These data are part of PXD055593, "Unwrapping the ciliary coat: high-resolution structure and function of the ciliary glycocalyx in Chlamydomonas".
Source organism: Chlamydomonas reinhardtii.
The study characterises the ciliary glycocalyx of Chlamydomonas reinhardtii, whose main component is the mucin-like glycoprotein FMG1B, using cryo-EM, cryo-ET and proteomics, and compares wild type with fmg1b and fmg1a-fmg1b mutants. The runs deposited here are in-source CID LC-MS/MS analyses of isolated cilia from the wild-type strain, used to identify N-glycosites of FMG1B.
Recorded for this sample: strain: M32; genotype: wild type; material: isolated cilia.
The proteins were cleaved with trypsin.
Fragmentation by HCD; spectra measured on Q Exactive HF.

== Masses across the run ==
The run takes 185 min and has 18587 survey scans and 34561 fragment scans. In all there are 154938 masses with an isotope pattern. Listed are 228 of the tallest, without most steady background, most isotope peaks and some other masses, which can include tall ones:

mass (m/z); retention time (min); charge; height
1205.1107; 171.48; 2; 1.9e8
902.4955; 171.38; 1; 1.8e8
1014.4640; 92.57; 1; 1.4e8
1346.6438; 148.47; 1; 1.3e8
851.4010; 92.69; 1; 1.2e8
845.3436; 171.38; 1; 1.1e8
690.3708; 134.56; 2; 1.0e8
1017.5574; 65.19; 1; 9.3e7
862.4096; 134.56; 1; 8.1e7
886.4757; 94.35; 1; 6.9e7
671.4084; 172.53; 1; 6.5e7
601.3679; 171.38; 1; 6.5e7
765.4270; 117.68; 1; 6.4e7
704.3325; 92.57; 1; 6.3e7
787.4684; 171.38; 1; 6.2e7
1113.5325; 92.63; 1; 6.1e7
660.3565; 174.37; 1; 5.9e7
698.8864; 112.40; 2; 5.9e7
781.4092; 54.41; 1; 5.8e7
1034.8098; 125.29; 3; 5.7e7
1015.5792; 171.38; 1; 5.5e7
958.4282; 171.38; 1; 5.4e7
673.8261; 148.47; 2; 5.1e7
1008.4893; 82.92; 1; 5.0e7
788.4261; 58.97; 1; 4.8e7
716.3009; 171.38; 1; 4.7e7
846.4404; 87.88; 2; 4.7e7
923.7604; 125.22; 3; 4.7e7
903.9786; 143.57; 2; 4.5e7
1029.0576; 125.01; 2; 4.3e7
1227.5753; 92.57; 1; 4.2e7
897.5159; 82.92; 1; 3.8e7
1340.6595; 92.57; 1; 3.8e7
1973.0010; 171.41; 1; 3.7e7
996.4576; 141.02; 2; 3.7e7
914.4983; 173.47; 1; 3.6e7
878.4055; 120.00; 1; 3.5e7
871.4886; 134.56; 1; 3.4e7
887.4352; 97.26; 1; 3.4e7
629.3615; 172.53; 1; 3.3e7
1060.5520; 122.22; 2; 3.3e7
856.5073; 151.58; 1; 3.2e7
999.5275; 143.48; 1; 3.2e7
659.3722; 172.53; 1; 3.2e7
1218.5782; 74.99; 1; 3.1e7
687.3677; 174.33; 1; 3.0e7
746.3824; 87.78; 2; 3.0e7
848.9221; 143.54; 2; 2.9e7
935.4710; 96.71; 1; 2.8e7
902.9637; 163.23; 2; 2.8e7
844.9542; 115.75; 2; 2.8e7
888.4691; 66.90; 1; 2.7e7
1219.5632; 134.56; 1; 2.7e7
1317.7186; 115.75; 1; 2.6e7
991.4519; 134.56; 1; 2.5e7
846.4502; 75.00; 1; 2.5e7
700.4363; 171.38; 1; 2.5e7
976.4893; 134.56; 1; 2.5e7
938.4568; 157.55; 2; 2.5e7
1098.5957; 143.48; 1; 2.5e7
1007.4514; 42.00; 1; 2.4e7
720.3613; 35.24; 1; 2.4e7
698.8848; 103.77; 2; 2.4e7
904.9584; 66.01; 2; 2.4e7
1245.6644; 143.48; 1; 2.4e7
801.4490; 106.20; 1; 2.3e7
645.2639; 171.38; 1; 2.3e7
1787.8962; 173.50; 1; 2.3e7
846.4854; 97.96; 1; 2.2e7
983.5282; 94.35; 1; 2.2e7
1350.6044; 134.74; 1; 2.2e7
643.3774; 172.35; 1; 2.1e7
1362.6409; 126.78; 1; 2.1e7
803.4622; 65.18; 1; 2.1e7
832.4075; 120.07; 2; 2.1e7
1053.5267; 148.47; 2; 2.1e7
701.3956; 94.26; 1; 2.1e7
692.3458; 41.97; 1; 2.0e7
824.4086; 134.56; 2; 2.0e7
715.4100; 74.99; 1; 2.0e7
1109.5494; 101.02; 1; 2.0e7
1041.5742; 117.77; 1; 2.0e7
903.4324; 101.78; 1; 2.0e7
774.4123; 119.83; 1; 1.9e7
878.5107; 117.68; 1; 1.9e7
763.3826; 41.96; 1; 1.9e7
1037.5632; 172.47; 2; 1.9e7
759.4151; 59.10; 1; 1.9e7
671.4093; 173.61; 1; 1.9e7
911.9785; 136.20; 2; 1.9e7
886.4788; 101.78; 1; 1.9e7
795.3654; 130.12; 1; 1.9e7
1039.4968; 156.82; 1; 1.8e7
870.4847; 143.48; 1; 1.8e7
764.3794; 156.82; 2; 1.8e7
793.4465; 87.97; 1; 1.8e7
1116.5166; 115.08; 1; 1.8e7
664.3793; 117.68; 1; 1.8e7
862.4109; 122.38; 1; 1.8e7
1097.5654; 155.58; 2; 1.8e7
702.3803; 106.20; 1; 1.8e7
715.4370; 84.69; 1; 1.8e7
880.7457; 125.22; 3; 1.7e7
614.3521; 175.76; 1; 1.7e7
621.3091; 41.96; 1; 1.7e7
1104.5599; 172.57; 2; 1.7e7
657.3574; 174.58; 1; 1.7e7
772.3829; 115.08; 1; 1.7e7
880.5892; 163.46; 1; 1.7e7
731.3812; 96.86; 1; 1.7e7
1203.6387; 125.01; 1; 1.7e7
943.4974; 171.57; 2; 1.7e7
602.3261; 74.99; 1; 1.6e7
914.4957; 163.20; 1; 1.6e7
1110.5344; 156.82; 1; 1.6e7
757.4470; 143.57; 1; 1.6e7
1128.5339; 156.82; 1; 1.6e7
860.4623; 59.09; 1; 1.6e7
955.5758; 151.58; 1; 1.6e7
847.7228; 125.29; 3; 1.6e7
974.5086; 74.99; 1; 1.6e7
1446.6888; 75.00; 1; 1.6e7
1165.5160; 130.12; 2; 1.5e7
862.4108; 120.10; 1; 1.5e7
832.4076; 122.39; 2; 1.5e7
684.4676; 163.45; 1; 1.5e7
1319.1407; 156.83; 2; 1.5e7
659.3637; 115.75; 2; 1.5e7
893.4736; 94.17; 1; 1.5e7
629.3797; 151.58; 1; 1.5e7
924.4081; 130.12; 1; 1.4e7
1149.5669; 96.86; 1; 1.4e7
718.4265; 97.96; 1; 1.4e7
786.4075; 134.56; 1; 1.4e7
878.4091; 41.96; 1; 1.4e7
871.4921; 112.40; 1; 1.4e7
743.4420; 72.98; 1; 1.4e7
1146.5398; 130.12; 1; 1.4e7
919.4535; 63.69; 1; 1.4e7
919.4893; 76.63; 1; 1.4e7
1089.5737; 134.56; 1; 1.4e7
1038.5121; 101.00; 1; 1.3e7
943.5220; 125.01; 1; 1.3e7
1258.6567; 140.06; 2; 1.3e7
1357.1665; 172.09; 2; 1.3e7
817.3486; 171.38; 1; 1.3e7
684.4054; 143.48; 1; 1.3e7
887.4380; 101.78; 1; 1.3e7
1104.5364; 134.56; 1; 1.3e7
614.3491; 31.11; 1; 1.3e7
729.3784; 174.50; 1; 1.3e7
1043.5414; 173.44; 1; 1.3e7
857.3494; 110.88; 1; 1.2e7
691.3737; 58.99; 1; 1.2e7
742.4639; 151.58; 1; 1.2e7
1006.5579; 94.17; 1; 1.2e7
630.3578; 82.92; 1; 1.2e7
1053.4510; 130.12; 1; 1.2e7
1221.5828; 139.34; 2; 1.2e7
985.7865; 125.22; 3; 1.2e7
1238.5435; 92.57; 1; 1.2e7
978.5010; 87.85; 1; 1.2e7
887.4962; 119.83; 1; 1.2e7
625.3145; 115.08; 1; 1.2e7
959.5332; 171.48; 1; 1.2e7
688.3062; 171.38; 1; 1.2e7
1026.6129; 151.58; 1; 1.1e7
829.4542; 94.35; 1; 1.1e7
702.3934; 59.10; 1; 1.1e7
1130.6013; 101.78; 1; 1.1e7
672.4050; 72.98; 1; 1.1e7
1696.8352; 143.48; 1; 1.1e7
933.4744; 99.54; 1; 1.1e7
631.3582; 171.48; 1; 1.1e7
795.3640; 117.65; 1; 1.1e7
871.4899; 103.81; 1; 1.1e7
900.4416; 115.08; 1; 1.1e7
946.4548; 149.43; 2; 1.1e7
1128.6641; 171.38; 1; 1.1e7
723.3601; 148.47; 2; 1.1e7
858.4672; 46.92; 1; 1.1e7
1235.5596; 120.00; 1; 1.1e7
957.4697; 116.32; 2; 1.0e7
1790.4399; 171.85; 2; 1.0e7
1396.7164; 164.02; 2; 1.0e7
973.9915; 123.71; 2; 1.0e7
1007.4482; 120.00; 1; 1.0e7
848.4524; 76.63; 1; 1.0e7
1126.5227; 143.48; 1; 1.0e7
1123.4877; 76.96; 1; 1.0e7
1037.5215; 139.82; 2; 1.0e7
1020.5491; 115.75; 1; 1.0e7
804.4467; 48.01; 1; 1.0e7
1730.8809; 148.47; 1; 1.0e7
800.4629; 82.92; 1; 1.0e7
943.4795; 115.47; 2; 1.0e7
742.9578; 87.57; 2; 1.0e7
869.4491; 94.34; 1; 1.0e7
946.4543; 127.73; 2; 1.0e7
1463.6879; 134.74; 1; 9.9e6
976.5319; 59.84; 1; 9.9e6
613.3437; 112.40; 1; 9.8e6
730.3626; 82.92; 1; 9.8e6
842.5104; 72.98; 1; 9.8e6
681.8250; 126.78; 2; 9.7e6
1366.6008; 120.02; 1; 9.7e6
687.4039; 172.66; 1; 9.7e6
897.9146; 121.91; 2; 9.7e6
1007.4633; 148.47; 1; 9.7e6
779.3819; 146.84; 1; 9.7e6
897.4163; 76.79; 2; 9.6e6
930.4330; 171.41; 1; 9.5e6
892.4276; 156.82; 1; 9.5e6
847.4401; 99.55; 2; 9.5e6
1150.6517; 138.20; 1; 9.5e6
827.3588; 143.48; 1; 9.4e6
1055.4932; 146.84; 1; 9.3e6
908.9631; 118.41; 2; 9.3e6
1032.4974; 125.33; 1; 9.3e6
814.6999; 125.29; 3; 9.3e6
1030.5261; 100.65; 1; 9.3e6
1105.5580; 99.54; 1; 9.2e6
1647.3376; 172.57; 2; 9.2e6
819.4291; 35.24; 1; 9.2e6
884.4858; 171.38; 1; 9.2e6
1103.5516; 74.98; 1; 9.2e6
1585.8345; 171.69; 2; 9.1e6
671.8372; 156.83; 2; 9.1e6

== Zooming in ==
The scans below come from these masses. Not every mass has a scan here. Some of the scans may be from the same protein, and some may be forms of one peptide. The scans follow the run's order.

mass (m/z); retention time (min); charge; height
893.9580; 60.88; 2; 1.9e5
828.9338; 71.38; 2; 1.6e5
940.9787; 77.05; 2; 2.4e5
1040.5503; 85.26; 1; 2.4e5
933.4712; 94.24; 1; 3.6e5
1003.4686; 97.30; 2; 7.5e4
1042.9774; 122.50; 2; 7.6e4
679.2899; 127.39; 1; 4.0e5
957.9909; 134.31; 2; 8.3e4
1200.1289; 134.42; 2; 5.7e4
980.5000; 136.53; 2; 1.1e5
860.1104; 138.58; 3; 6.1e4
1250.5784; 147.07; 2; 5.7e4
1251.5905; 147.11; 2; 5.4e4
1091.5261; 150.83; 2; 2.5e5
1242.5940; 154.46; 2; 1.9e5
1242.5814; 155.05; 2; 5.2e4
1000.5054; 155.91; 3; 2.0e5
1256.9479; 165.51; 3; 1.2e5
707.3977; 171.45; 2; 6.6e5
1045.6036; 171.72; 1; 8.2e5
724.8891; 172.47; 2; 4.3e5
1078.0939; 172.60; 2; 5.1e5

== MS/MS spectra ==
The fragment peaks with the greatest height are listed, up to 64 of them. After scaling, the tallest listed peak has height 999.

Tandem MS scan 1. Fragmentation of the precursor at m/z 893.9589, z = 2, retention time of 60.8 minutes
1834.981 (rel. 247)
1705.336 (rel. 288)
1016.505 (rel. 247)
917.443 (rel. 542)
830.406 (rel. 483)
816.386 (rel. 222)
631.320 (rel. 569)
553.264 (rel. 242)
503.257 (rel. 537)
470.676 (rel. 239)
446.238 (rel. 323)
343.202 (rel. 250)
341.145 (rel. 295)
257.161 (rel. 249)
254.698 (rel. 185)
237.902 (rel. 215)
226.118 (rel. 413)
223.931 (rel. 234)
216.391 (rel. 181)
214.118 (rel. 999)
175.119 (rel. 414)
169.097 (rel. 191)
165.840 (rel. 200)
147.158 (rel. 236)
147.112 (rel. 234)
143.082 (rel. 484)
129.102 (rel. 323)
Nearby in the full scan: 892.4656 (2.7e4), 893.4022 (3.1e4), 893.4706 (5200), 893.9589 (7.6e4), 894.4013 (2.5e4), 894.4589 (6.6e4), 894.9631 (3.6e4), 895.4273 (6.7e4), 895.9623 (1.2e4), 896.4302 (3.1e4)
Likeliest peptide: AAAATGAGLSVTGQGAGGGGQK
Certainty: high, 90%
From: Dynein regulatory complex subunit 2 (DRC2, A8JB22)
Marked peaks: 214.118: b3 | 631.320: y8 | 917.443: y11 | 503.257: y6 | 143.082: b2 | 129.102: y1-H2O | 446.238: y5 | 257.161: y2-H2O | 1016.505: y12 | 553.264: b8-H2O | 147.112: y1 | 816.386: y10

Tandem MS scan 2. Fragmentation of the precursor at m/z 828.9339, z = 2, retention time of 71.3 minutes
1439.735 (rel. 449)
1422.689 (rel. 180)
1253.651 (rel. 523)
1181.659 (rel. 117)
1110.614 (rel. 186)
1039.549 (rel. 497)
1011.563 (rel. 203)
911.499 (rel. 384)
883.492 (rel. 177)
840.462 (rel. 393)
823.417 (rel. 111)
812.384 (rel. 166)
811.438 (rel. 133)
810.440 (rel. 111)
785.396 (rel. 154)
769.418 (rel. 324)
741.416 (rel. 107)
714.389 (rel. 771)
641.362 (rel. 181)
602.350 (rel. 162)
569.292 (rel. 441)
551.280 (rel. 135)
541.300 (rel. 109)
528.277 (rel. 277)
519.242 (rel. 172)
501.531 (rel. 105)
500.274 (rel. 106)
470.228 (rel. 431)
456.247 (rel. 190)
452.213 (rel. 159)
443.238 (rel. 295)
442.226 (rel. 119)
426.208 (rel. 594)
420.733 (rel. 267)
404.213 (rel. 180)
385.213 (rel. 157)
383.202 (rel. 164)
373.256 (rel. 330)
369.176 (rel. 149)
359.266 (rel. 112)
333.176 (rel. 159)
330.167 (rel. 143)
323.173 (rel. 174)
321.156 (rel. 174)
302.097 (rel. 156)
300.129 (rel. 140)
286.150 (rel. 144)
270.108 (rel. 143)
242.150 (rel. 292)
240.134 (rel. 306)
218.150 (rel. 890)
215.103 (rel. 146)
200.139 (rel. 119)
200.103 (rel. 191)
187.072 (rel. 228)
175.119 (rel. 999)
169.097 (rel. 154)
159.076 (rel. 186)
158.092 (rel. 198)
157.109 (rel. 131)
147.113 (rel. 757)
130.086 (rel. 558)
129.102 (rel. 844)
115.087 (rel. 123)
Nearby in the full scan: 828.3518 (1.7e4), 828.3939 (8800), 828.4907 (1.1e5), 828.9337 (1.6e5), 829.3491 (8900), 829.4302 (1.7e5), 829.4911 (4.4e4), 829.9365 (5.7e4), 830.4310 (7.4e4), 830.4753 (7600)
Likeliest peptide: RLEELQAAQVDADAK
Certainty: very high, 99%
From: Kinesin-like protein FLA10 (FLA10, P46869)
Marked peaks: 218.150: y2 | 129.102: y1-H2O | 147.113: y1 | 130.086: y1-NH3 | 1253.651: b11 | 1039.549: b9 | 1439.735: b13 | 840.462: b7 | 911.499: b8 | 769.418: b6 | 528.277: b4 | 420.733: b7++ | 1011.563: a9 | 456.247: b8++ | 641.362: b5 | 1422.689: b13-NH3 | 404.213: y4 | 519.242: y5 | 333.176: y3 | 302.097: internal DAD | 442.226: internal ELQA | 200.139: y2-H2O | 823.417: b7-NH3

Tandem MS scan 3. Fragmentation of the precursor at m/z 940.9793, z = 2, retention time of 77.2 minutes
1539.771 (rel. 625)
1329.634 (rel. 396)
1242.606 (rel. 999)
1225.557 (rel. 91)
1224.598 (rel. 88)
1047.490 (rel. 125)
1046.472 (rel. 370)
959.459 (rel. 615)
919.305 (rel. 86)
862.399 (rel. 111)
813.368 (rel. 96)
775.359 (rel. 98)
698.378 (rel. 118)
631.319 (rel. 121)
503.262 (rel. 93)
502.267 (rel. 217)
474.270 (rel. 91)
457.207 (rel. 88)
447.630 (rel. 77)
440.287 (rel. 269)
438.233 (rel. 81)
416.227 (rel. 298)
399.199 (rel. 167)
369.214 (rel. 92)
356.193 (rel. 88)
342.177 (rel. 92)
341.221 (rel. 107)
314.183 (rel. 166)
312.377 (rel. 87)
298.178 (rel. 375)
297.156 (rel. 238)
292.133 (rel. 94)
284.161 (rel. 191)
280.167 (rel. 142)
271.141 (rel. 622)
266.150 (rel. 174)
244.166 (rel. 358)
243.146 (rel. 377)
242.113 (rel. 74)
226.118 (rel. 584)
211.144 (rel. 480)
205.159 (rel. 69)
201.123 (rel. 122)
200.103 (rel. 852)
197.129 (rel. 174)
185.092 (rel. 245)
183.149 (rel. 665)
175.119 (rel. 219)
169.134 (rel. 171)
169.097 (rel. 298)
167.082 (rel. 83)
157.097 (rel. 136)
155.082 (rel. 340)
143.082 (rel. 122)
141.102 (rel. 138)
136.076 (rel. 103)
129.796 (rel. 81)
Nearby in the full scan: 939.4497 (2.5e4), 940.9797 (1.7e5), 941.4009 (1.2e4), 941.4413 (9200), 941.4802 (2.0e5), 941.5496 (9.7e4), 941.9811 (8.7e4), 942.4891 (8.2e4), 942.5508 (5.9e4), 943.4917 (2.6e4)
Likeliest peptide: AGAAAPLSPVSPSGSGASPSGR
Certainty: very high, 99%
From: Leucine-rich repeat-containing protein 51 (CHLRE_03g174250v5, A8IE76)
Marked peaks: 1242.606: y14 | 200.103: b3 | 183.149: internal PL-CO | 1539.771: y17 | 271.141: b4 | 959.459: y11 | 211.144: internal PL | 1329.634: y15 | 243.146: a4 | 298.178: internal PLS | 1046.472: y12 | 416.227: y4 | 169.097: internal AP | 185.092: internal SP | 175.119: y1 | 284.161: internal SPV | 197.129: internal PV | 266.150: internal SPV-H2O | 169.134: internal PV-CO | 399.199: y4-NH3 | 314.183: a5 | 280.167: internal PLS-H2O | 141.102: internal AP-CO | 157.097: internal SP-CO | 143.082: internal AA | 201.123: internal LS | 631.319: y7 | 862.399: y10 | 775.359: y9 | 503.262: y5 | 369.214: internal APLS | 342.177: b5 | 1225.557: y14-NH3 | 1224.598: y14-H2O | 457.207: internal PSGSGA | 167.082: internal SP-H2O | 242.113: internal PSG

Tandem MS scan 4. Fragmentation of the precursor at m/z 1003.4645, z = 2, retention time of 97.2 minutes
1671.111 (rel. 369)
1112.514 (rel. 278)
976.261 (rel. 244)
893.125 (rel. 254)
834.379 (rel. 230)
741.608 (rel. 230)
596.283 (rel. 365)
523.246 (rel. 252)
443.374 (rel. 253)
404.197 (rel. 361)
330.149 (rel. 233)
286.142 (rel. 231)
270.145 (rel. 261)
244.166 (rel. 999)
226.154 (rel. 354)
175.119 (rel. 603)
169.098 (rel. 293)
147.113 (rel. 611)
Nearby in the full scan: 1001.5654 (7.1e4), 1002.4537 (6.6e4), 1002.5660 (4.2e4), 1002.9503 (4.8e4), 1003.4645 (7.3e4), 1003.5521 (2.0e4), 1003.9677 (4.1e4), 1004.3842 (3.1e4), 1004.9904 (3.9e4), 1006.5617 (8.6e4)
Likeliest peptide: GSSNLHNFN(+0.98)LSPMTTC(+57.02)PK
Certainty: low, 40%
Also possible: GSSNLHN(+0.98)FNLSPMTTC(+57.02)PK (very low, 25%); GSSNLHNFNLSPMTTC(+57.02)PK at M+1 (very low, 15%)
A deamidated peptide is hard to tell from a heavier isotope of the unmodified one.
From: Dynein regulatory complex subunit 6 (DRC6, A8JHD7)
Marked peaks for the leading candidate: 244.166: y2 | 147.113: y1 | 596.283: b6 | 404.197: y3 | 226.154: y2-H2O | 330.149: internal PMT | 834.379: y7

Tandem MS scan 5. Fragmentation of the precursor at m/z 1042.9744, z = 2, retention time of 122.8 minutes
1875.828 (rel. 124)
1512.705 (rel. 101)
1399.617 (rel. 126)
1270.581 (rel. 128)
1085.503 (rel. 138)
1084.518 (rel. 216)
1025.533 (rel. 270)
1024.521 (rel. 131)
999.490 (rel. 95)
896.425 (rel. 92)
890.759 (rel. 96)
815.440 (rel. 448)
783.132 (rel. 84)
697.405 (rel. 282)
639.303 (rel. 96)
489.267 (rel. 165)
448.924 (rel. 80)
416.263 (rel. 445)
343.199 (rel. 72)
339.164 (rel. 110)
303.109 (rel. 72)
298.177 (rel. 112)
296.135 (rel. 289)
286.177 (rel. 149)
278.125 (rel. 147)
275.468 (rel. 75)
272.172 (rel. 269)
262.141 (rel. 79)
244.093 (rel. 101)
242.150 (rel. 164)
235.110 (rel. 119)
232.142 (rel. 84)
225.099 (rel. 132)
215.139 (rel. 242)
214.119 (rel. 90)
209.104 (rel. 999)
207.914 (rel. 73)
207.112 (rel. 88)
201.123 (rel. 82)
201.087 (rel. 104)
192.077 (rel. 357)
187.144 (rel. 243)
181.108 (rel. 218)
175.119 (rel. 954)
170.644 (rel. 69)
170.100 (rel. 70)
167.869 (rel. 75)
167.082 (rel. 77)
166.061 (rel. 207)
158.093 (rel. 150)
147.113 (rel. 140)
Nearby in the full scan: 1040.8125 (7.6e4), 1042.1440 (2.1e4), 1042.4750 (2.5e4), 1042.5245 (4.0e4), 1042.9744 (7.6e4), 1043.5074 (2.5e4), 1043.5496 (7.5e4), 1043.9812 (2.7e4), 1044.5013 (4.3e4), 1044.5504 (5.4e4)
Likeliest peptide: AHSFEIEADTSSWGEYVR at M+1
Certainty: high, 90%
From: E1 ubiquitin-activating enzyme (CHLRE_09g386400v5, A8J1C1)
Marked peaks: 209.104: b2 | 175.119: y1 | 296.135: b3 | 181.108: a2 | 1084.518: y9 | 158.093: y1-NH3 | 278.125: b3-H2O | 1270.581: y11 | 1399.617: y12 | 1875.828: y16 | 1512.705: y13 | 896.425: y7

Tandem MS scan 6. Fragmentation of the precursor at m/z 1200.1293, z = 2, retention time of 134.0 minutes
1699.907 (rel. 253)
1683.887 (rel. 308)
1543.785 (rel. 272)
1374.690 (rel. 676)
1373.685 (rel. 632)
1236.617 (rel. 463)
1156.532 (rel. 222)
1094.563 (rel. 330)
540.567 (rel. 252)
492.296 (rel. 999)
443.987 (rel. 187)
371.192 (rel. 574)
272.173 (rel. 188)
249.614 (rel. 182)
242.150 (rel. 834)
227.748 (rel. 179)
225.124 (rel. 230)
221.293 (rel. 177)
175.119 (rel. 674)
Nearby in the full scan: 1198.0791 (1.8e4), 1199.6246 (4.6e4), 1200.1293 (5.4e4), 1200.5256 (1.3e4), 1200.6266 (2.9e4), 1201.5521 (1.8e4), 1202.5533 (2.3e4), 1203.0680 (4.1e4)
Likeliest peptide: LQELNTGVAVHAASGELTDAFVR at M+1
Certainty: high, 90%
From: E1 ubiquitin-activating enzyme (CHLRE_09g386400v5, A8J1C1)
Marked peaks: 492.296: y4 | 242.150: b2 | 1374.690: b14-NH3 | 175.119: y1 | 1373.685: y13 | 371.192: b3 | 1236.617: y12 | 1094.563: y10 | 1543.785: y15 | 1699.907: y17 | 225.124: b2-NH3

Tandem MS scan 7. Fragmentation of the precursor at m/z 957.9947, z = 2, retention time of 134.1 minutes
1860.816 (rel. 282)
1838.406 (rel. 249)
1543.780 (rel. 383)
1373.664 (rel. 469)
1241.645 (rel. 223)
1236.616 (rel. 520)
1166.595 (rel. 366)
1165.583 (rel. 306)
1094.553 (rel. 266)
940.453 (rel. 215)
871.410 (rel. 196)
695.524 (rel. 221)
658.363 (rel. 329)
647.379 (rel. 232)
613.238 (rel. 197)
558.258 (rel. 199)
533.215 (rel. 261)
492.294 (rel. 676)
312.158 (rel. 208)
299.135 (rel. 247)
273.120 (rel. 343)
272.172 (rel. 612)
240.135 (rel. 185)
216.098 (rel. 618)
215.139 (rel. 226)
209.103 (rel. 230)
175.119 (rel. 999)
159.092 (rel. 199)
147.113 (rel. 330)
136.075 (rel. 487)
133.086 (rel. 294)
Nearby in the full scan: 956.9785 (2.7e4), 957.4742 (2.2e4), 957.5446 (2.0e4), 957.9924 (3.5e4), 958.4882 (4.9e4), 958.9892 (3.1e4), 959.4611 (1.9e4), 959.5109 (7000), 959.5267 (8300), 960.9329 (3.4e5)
Likeliest peptide: NTGVAVHAASGELTDAFVR
Certainty: very high, 99%
From: E1 ubiquitin-activating enzyme (CHLRE_09g386400v5, A8J1C1)
Marked peaks: 175.119: y1 | 492.294: y4 | 216.098: b2 | 1236.616: y12 | 1373.664: y13 | 1543.780: y15 | 1166.595: y11 isotope | 273.120: b3 | 1165.583: y11 | 1094.553: y10 | 209.103: internal HA | 215.139: internal LT

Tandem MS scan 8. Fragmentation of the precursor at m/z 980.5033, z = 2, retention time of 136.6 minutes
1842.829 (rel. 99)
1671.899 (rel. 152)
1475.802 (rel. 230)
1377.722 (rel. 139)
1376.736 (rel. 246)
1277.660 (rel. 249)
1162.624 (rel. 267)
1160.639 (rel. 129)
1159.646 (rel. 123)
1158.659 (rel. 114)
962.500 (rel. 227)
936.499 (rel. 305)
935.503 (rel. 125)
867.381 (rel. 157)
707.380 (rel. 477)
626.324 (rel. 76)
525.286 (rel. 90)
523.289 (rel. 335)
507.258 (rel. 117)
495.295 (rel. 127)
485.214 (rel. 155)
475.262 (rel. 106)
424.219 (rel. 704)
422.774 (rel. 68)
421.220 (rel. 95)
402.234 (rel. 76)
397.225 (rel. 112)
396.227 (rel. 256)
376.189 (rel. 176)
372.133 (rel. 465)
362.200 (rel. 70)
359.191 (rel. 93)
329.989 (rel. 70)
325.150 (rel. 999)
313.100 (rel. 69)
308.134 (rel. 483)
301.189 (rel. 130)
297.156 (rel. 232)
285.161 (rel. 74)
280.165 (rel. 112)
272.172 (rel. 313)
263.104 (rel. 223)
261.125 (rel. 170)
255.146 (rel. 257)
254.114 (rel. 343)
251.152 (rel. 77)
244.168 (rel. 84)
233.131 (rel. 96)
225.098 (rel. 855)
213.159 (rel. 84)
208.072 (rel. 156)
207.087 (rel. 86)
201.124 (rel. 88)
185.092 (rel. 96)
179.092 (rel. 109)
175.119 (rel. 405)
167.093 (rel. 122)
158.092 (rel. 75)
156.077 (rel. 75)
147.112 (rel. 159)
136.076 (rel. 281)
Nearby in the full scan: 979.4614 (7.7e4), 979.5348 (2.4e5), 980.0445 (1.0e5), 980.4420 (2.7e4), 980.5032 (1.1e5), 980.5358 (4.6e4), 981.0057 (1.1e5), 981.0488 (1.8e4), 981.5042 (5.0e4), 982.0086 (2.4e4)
Likeliest peptide: SHM(+15.99)LVVDNLLDLQYQR
Certainty: very high, 99%
From: Dynein regulatory complex subunit 2 (DRC2, A8JB22)
Marked peaks: 225.098: b2 | 308.134: b3-CH4SO | 707.380: y5 | 372.133: b3 | 175.119: y1 | 136.076: immonium Y | 1162.624: y9 | 1277.660: y10 | 1376.736: y11 | 1475.802: y12 | 485.214: b4 | 935.503: y7 | 421.220: b4-CH4SO | 207.087: b2-H2O | 158.092: y1-NH3

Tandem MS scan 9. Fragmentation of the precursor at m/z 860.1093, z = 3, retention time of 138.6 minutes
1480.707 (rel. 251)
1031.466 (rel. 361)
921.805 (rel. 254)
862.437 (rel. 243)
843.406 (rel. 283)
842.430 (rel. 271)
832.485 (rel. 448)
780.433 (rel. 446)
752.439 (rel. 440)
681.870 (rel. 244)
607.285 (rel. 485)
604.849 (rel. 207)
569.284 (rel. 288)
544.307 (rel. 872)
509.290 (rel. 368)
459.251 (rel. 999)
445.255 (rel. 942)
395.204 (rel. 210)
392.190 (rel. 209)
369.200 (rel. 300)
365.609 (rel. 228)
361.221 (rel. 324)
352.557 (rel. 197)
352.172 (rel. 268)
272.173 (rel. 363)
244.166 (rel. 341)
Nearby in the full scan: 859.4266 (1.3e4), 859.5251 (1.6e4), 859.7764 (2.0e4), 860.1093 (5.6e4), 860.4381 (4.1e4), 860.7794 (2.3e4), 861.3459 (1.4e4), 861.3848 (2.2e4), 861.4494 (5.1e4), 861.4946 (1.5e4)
Likeliest peptide: LDRPGQLHVAFQALDAFEAEHGR at M+1
Certainty: high, 90%
From: E1 ubiquitin-activating enzyme (CHLRE_09g386400v5, A8J1C1)
Marked peaks: 459.251: b8++ | 544.307: b10++ | 780.433: b7 | 752.439: a7 | 1031.466: y9 | 369.200: y3 | 569.284: y5 | 352.172: y3-NH3 | 681.870: b12++

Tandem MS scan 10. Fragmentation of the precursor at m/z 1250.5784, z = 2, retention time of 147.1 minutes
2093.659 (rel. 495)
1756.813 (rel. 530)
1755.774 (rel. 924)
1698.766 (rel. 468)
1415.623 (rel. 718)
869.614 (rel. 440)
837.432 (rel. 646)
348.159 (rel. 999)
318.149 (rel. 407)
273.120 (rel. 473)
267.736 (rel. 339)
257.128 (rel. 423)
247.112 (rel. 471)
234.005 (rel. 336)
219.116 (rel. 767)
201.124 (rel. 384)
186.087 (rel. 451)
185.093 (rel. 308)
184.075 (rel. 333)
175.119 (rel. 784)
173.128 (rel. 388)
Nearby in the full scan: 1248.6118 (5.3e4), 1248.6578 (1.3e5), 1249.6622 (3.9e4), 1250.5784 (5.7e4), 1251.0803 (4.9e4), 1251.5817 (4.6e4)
Likeliest peptide: TVM(+15.99)VANIGPADWNYDETMSTLR
Certainty: high, 90%
From: Kinesin-like protein FLA10 (FLA10, P46869)
Marked peaks: 348.159: b3 | 1755.774: y15 | 175.119: y1 | 219.116: internal VM(+15.99)-CO | 1415.623: y11 | 247.112: internal VM(+15.99) | 1698.766: y14 | 186.087: internal AN | 318.149: internal M(+15.99)VA | 173.128: a2 | 201.124: b2

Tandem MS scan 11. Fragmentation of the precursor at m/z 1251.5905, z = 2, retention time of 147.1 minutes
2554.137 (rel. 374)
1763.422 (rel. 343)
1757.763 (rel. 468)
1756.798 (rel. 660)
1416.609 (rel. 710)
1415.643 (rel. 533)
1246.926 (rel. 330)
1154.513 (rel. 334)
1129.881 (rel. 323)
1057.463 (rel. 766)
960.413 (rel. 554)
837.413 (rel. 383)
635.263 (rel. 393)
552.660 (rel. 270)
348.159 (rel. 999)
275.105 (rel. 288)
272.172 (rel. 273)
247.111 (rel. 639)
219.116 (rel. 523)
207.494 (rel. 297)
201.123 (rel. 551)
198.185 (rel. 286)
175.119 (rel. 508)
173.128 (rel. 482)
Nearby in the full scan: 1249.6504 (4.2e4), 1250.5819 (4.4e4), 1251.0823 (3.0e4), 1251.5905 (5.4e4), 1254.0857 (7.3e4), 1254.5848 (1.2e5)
Likeliest peptide: TVM(+15.99)VANIGPADWNYDETMSTLR at M+2
Certainty: low, 55%
From: Kinesin-like protein FLA10 (FLA10, P46869), if the peptide is right
Marked peaks: 348.159: b3 | 201.123: b2 | 175.119: y1 | 173.128: a2 | 837.413: y7

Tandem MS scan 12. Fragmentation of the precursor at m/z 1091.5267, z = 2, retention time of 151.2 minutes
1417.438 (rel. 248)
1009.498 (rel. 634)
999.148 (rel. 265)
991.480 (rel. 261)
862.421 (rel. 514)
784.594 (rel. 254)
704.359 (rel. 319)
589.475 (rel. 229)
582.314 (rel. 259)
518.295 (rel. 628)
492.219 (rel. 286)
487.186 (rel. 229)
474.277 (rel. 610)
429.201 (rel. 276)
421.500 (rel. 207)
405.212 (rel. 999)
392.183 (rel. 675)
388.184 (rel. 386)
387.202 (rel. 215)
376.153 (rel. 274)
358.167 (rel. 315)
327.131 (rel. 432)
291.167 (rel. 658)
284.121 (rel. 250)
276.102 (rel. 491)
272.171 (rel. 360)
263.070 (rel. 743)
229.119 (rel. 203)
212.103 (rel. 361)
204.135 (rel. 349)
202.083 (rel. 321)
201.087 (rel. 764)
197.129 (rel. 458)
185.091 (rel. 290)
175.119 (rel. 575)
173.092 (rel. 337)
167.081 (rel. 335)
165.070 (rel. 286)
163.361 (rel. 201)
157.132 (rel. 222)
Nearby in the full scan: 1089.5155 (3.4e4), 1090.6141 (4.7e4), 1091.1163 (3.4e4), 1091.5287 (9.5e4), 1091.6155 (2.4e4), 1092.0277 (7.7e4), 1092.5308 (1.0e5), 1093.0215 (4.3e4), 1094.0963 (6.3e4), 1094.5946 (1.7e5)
Likeliest peptide: AELDM(+15.99)QLEQVFGTADLNSGK
Certainty: high, 90%
From: Outer dynein arm-docking complex protein DC3 (ODA14, Q7Y0H2)
Marked peaks: 405.212: y4 | 201.087: b2 | 263.070: internal DM(+15.99) | 291.167: y3 | 1009.498: y10 | 518.295: y5 | 862.421: y9 | 276.102: internal M(+15.99)Q | 388.184: y4-NH3 | 204.135: y2 | 173.092: a2 | 202.083: internal NS | 704.359: y7 | 429.201: b4 | 376.153: internal LDM(+15.99) | 991.480: y18++ | 387.202: y4-H2O | 229.119: internal LD

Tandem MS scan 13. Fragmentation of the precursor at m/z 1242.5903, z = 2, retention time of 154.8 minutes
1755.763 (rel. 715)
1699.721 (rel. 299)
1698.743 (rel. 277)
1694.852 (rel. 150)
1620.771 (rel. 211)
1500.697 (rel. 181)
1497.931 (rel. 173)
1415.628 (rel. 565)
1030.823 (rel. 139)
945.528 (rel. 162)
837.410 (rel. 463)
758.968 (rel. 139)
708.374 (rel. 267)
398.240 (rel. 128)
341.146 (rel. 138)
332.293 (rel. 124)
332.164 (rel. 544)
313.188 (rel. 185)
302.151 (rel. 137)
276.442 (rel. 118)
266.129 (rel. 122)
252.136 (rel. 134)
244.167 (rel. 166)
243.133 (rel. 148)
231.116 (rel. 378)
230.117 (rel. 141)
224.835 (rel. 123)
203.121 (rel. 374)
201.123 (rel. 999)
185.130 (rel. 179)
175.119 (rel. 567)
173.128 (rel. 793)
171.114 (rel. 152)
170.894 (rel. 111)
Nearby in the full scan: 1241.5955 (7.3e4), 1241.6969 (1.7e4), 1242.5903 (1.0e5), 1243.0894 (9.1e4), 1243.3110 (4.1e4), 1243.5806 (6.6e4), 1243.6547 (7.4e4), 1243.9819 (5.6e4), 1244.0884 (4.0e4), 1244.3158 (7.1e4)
Compared with scan 10, this peptide measures about 15.98 Da lighter. The peaks in common include that scan's b2, y1, y11, y14 and y15.
Likeliest peptide: TVMVANIGPADWNYDETMSTLR
Certainty: high, 90%
From: Kinesin-like protein FLA10 (FLA10, P46869)
Marked peaks: 201.123: b2 | 173.128: a2 | 1755.763: y15 | 175.119: y1 | 1415.628: y11 | 332.164: b3 | 837.410: y7 | 231.116: internal VM | 203.121: internal VM-CO | 1698.743: y14 | 708.374: y6 | 171.114: internal VA | 341.146: internal GPAD | 302.151: internal MVA | 398.240: internal VANI

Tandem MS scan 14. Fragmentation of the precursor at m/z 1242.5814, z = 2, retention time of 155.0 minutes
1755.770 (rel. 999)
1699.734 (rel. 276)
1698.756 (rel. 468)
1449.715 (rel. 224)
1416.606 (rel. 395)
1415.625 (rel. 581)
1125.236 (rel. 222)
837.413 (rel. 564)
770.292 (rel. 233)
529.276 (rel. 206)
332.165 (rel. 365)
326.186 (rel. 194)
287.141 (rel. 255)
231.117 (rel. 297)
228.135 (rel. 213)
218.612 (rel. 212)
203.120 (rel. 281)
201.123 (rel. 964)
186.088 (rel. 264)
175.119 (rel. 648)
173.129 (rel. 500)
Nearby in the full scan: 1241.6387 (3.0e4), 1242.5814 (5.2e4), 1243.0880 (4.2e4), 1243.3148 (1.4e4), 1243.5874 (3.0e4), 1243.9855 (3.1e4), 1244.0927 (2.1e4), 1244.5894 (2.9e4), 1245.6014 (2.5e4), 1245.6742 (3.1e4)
The same precursor as scan 13 and at about the same time. The peaks in common include that scan's b2, b3, y1, y7, y11, y14 and y15.
Likeliest peptide: TVMVANIGPADWNYDETMSTLR
Certainty: high, 90%
From: Kinesin-like protein FLA10 (FLA10, P46869)
Marked peaks: 1755.770: y15 | 201.123: b2 | 175.119: y1 | 1415.625: y11 | 837.413: y7 | 173.129: a2 | 1698.756: y14 | 332.165: b3 | 231.117: internal VM | 203.120: internal VM-CO | 186.088: internal AN | 228.135: internal NI

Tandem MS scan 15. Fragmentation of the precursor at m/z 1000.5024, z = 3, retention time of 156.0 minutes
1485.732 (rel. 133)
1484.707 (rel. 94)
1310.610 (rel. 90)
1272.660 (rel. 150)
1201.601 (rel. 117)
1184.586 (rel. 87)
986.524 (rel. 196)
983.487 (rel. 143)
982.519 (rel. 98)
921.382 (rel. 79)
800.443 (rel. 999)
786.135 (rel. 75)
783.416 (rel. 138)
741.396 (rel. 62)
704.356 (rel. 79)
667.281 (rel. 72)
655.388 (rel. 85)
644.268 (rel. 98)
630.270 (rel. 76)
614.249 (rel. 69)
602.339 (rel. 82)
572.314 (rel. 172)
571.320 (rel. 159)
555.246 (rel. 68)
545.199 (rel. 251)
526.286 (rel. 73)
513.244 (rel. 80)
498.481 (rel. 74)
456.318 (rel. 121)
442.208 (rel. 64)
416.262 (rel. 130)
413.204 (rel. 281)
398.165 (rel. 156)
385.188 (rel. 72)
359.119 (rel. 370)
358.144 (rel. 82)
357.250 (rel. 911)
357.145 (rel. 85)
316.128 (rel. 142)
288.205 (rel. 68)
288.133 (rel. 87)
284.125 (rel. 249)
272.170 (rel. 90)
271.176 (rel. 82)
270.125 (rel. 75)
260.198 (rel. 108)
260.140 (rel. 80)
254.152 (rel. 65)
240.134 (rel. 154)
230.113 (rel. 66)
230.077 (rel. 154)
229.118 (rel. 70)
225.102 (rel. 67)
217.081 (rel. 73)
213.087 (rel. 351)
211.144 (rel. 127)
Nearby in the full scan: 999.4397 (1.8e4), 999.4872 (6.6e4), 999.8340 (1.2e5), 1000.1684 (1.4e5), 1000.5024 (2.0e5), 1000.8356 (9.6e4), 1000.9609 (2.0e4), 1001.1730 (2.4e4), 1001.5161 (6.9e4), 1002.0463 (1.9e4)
Likeliest peptide: AVESGTWEKPVTDLPDANTWPTWGALR at M+2
Certainty: high, 90%
From: Dynein regulatory complex subunit 6 (DRC6, A8JHD7)
Marked peaks: 800.443: y7 | 413.204: internal PVTD | 284.125: internal PDA | 986.524: y8 | 398.165: internal PDAN | 1272.660: y11 | 783.416: y7-NH3 | 416.262: y4 | 1201.601: y10 | 1484.707: y13 | 1184.586: b11 | 271.176: y2-NH3 | 602.339: y5 | 513.244: internal PTWGA | 526.286: internal PVTDL | 385.188: internal TWP | 288.205: y2 | 442.208: internal PTWG

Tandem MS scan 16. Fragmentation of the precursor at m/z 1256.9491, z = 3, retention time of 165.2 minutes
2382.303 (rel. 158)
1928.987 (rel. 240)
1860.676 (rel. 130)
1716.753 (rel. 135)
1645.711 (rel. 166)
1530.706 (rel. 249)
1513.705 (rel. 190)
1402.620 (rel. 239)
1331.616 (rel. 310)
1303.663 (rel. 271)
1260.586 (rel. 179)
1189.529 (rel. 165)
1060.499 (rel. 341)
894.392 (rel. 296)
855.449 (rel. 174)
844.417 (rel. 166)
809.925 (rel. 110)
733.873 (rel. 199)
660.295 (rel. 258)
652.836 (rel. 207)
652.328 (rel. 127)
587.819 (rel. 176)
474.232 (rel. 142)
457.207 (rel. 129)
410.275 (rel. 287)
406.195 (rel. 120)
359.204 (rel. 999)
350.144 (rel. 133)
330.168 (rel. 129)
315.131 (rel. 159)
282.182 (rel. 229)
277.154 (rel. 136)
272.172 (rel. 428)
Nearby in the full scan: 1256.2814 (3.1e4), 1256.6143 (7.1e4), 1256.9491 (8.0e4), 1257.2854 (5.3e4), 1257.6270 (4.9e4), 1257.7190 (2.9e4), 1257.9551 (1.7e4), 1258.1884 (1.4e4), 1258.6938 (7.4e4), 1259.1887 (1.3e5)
Likeliest peptide: KPALPHDSNTLEYLESLAAADQAAAESEALGEDSPR at M+2
Certainty: very high, 98%
From: Leucine-rich repeat-containing protein 51 (CHLRE_03g174250v5, A8IE76)
Marked peaks: 359.204: y3 | 272.172: y2 | 1060.499: y10 | 1331.616: y13 | 894.392: y18++ | 410.275: b4 | 1303.663: b12 | 660.295: y6 | 1530.706: y15 | 1402.620: y14 | 282.182: internal PAL | 652.836: b12++ isotope | 733.873: b13++ | 1513.705: y15-NH3 | 1260.586: y12 | 587.819: b11++ | 1645.711: y16 | 844.417: y8 | 1189.529: y11 | 315.131: internal ADQ | 474.232: y4 | 277.154: internal YL | 1716.753: y17 | 350.144: internal PHD | 457.207: y4-NH3 | 330.168: internal LES | 652.328: b12++ | 406.195: internal LEY

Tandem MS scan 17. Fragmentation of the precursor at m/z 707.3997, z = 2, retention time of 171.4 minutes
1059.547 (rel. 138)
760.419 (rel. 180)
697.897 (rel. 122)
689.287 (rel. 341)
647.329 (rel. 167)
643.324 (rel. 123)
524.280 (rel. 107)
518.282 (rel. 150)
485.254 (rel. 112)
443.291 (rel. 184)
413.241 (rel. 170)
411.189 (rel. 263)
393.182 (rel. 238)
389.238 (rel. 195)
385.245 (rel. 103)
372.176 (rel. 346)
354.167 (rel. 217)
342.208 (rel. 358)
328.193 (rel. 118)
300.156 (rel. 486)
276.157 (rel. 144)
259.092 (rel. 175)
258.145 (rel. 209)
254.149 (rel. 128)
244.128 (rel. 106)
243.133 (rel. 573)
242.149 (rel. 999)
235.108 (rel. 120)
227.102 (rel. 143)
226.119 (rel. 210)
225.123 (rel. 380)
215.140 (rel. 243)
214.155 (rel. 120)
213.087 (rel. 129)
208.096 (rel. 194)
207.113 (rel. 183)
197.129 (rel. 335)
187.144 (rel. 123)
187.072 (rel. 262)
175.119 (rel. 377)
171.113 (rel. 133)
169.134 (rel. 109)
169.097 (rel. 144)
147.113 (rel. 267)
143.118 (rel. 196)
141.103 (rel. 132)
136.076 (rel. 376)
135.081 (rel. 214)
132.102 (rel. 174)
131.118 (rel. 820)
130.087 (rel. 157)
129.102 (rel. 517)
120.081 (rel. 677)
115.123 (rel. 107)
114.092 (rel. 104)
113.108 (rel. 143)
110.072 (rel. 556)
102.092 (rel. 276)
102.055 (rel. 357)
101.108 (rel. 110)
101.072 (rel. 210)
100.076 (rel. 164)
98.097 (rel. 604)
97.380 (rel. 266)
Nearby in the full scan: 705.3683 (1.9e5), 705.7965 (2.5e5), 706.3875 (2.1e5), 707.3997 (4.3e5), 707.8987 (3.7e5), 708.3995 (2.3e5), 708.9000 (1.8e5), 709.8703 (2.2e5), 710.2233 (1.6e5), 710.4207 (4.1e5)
Likeliest peptide: IQLEGIIEELEK
Certainty: very high, 99%
From: Dynein regulatory complex subunit 2 (DRC2, A8JB22)
Marked peaks: 242.149: b2 | 129.102: y1-H2O | 225.123: b2-NH3 | 102.055: immonium E | 147.113: y1 | 101.072: immonium Q | 258.145: y2-H2O | 389.238: y3 | 760.419: y6 | 647.329: y5 | 130.087: y1-NH3 | 518.282: y4 | 276.157: y2 | 1059.547: y9 | 214.155: a2 | 101.108: immonium K | 524.280: b5-NH3

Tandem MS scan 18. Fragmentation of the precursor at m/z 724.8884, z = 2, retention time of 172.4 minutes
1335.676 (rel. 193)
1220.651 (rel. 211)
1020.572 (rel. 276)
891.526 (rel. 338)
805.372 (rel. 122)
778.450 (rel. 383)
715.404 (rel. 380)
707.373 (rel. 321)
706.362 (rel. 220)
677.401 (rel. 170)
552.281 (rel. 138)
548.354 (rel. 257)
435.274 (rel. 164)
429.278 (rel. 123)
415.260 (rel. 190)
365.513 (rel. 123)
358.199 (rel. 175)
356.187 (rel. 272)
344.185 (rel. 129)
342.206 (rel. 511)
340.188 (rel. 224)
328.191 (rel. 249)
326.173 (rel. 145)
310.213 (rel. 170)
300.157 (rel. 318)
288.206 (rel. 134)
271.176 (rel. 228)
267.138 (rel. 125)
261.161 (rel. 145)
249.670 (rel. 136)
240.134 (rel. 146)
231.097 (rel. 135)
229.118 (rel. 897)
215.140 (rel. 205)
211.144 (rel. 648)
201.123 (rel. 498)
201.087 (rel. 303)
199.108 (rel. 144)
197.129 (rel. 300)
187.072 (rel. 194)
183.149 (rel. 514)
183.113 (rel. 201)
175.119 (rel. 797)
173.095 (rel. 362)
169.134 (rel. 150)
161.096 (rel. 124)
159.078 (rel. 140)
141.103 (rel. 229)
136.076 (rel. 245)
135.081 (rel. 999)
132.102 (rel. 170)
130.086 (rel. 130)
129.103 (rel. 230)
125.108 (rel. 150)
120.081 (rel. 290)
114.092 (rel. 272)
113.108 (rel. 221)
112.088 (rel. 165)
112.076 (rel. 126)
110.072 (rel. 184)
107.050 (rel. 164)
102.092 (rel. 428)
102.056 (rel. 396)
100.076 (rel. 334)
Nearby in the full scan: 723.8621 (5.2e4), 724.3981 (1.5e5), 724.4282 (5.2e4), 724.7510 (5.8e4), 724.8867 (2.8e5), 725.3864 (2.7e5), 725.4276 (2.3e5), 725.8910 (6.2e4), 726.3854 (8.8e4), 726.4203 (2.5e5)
Likeliest peptide: IDAEELTELFLR
Certainty: very high, 99%
From: Outer dynein arm-docking complex protein DC3 (ODA14, Q7Y0H2)
Marked peaks: 229.118: b2 | 175.119: y1 | 201.123: a2 | 102.056: immonium E | 778.450: y6 | 891.526: y7 | 300.157: b3 | 120.081: immonium F | 1020.572: y8 | 548.354: y4 | 271.176: y2-NH3 | 1220.651: y10 | 1335.676: y11 | 677.401: y5 | 112.088: immonium R-NH3 | 435.274: y3 | 326.173: internal ELT-H2O | 288.206: y2 | 344.185: internal ELT

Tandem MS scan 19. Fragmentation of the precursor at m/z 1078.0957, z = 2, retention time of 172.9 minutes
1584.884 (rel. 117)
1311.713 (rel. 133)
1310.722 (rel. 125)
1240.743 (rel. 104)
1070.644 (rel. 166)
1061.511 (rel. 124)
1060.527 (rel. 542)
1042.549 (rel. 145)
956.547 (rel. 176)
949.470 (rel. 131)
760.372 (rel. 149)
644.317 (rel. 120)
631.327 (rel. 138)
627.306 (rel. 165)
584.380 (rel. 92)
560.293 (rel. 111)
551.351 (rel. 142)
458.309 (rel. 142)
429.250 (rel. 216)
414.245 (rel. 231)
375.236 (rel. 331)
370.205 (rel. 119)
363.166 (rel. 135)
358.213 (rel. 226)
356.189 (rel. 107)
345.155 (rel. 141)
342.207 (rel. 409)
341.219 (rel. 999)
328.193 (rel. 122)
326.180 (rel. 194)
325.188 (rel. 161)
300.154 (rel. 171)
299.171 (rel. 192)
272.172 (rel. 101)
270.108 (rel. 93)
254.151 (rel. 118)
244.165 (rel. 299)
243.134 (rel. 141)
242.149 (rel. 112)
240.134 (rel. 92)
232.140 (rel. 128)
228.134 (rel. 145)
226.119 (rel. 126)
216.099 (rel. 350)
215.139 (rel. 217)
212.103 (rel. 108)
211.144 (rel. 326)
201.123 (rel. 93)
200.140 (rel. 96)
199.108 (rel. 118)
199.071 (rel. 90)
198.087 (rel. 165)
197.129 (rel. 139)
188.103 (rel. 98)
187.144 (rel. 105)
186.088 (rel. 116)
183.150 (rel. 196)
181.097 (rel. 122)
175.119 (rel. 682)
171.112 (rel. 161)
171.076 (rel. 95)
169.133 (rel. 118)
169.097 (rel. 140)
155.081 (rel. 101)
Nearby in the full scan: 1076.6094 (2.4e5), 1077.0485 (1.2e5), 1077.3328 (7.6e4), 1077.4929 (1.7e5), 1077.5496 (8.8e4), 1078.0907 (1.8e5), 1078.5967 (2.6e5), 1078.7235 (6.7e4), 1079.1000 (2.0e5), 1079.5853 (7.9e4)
Likeliest peptide: NTFANLALPLFAMAEPIPPK
Certainty: high, 90%
From: E1 ubiquitin-activating enzyme (CHLRE_09g386400v5, A8J1C1)
Marked peaks: 341.219: y3 | 216.099: b2 | 244.165: y2 | 358.213: internal PLF | 429.250: internal PLFA | 299.171: internal ANL | 198.087: b2-H2O | 551.351: y5 | 345.155: b3-H2O | 631.327: internal PLFAMA | 363.166: b3 | 1310.722: y12 | 560.293: internal PLFAM | 188.103: a2 | 199.071: b2-NH3

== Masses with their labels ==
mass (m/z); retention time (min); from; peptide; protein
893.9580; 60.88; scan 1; AAAATGAGLSVTGQGAGGGGQK; DRC2
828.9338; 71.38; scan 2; RLEELQAAQVDADAK; FLA10
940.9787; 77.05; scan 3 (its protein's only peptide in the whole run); AGAAAPLSPVSPSGSGASPSGR; Leucine-rich repeat-containing protein 51 (A8IE76) (rests on one peptide)
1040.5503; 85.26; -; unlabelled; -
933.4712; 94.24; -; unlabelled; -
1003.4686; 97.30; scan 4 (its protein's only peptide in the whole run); GSSNLHNFN(+0.98)LSPMTTC(+57.02)PK (uncertain); DRC6 (rests on one peptide)
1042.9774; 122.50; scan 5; AHSFEIEADTSSWGEYVR at M+1; E1 ubiquitin-activating enzyme (A8J1C1)
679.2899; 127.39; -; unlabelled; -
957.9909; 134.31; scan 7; NTGVAVHAASGELTDAFVR; E1 ubiquitin-activating enzyme (A8J1C1)
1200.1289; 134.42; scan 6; LQELNTGVAVHAASGELTDAFVR at M+1; E1 ubiquitin-activating enzyme (A8J1C1)
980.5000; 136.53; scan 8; SHM(+15.99)LVVDNLLDLQYQR; DRC2
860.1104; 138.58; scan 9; LDRPGQLHVAFQALDAFEAEHGR at M+1; E1 ubiquitin-activating enzyme (A8J1C1)
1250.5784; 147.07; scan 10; TVM(+15.99)VANIGPADWNYDETMSTLR; FLA10
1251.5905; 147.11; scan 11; TVM(+15.99)VANIGPADWNYDETMSTLR at M+2 (uncertain); FLA10, if the peptide is right
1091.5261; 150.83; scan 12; AELDM(+15.99)QLEQVFGTADLNSGK; ODA14
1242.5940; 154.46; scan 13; TVMVANIGPADWNYDETMSTLR; FLA10
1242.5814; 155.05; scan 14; TVMVANIGPADWNYDETMSTLR; FLA10
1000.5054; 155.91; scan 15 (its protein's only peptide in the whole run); AVESGTWEKPVTDLPDANTWPTWGALR at M+2; DRC6 (rests on one peptide)
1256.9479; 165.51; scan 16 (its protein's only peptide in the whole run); KPALPHDSNTLEYLESLAAADQAAAESEALGEDSPR at M+2; Leucine-rich repeat-containing protein 51 (A8IE76) (rests on one peptide)
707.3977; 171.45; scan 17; IQLEGIIEELEK; DRC2
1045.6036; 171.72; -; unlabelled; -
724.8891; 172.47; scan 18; IDAEELTELFLR; ODA14
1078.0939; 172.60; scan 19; NTFANLALPLFAMAEPIPPK; E1 ubiquitin-activating enzyme (A8J1C1)

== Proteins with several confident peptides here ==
- Scans 1, 8 and 17: 3 peptides of Dynein regulatory complex subunit 2 (DRC2, A8JB22). These scans cover residues 125-140, 219-230 and 540-561 of its 573 residues.
- Scans 2, 10, 13 and 14: 2 peptides of Kinesin-like protein FLA10 (FLA10, P46869). These scans cover residues 324-345 and 550-564 of its 786 residues. Scan 11 may belong here too.
- Scans 3 and 16: 2 peptides of Leucine-rich repeat-containing protein 51 (CHLRE_03g174250v5, A8IE76). These scans cover residues 60-95 and 97-118 of its 263 residues.
- Scans 4 and 15: 2 peptides of Dynein regulatory complex subunit 6 (DRC6, A8JHD7). These scans cover residues 29-55 and 96-113 of its 260 residues.
- Scans 5, 6, 7, 9 and 19: 5 peptides of E1 ubiquitin-activating enzyme (CHLRE_09g386400v5, A8J1C1). These scans cover residues 121-143, 258-275, 311-333 and 936-955 of its 1061 residues.
- Scans 12 and 18: 2 peptides of Outer dynein arm-docking complex protein DC3 (ODA14, Q7Y0H2). These scans cover residues 34-45 and 127-146 of its 184 residues.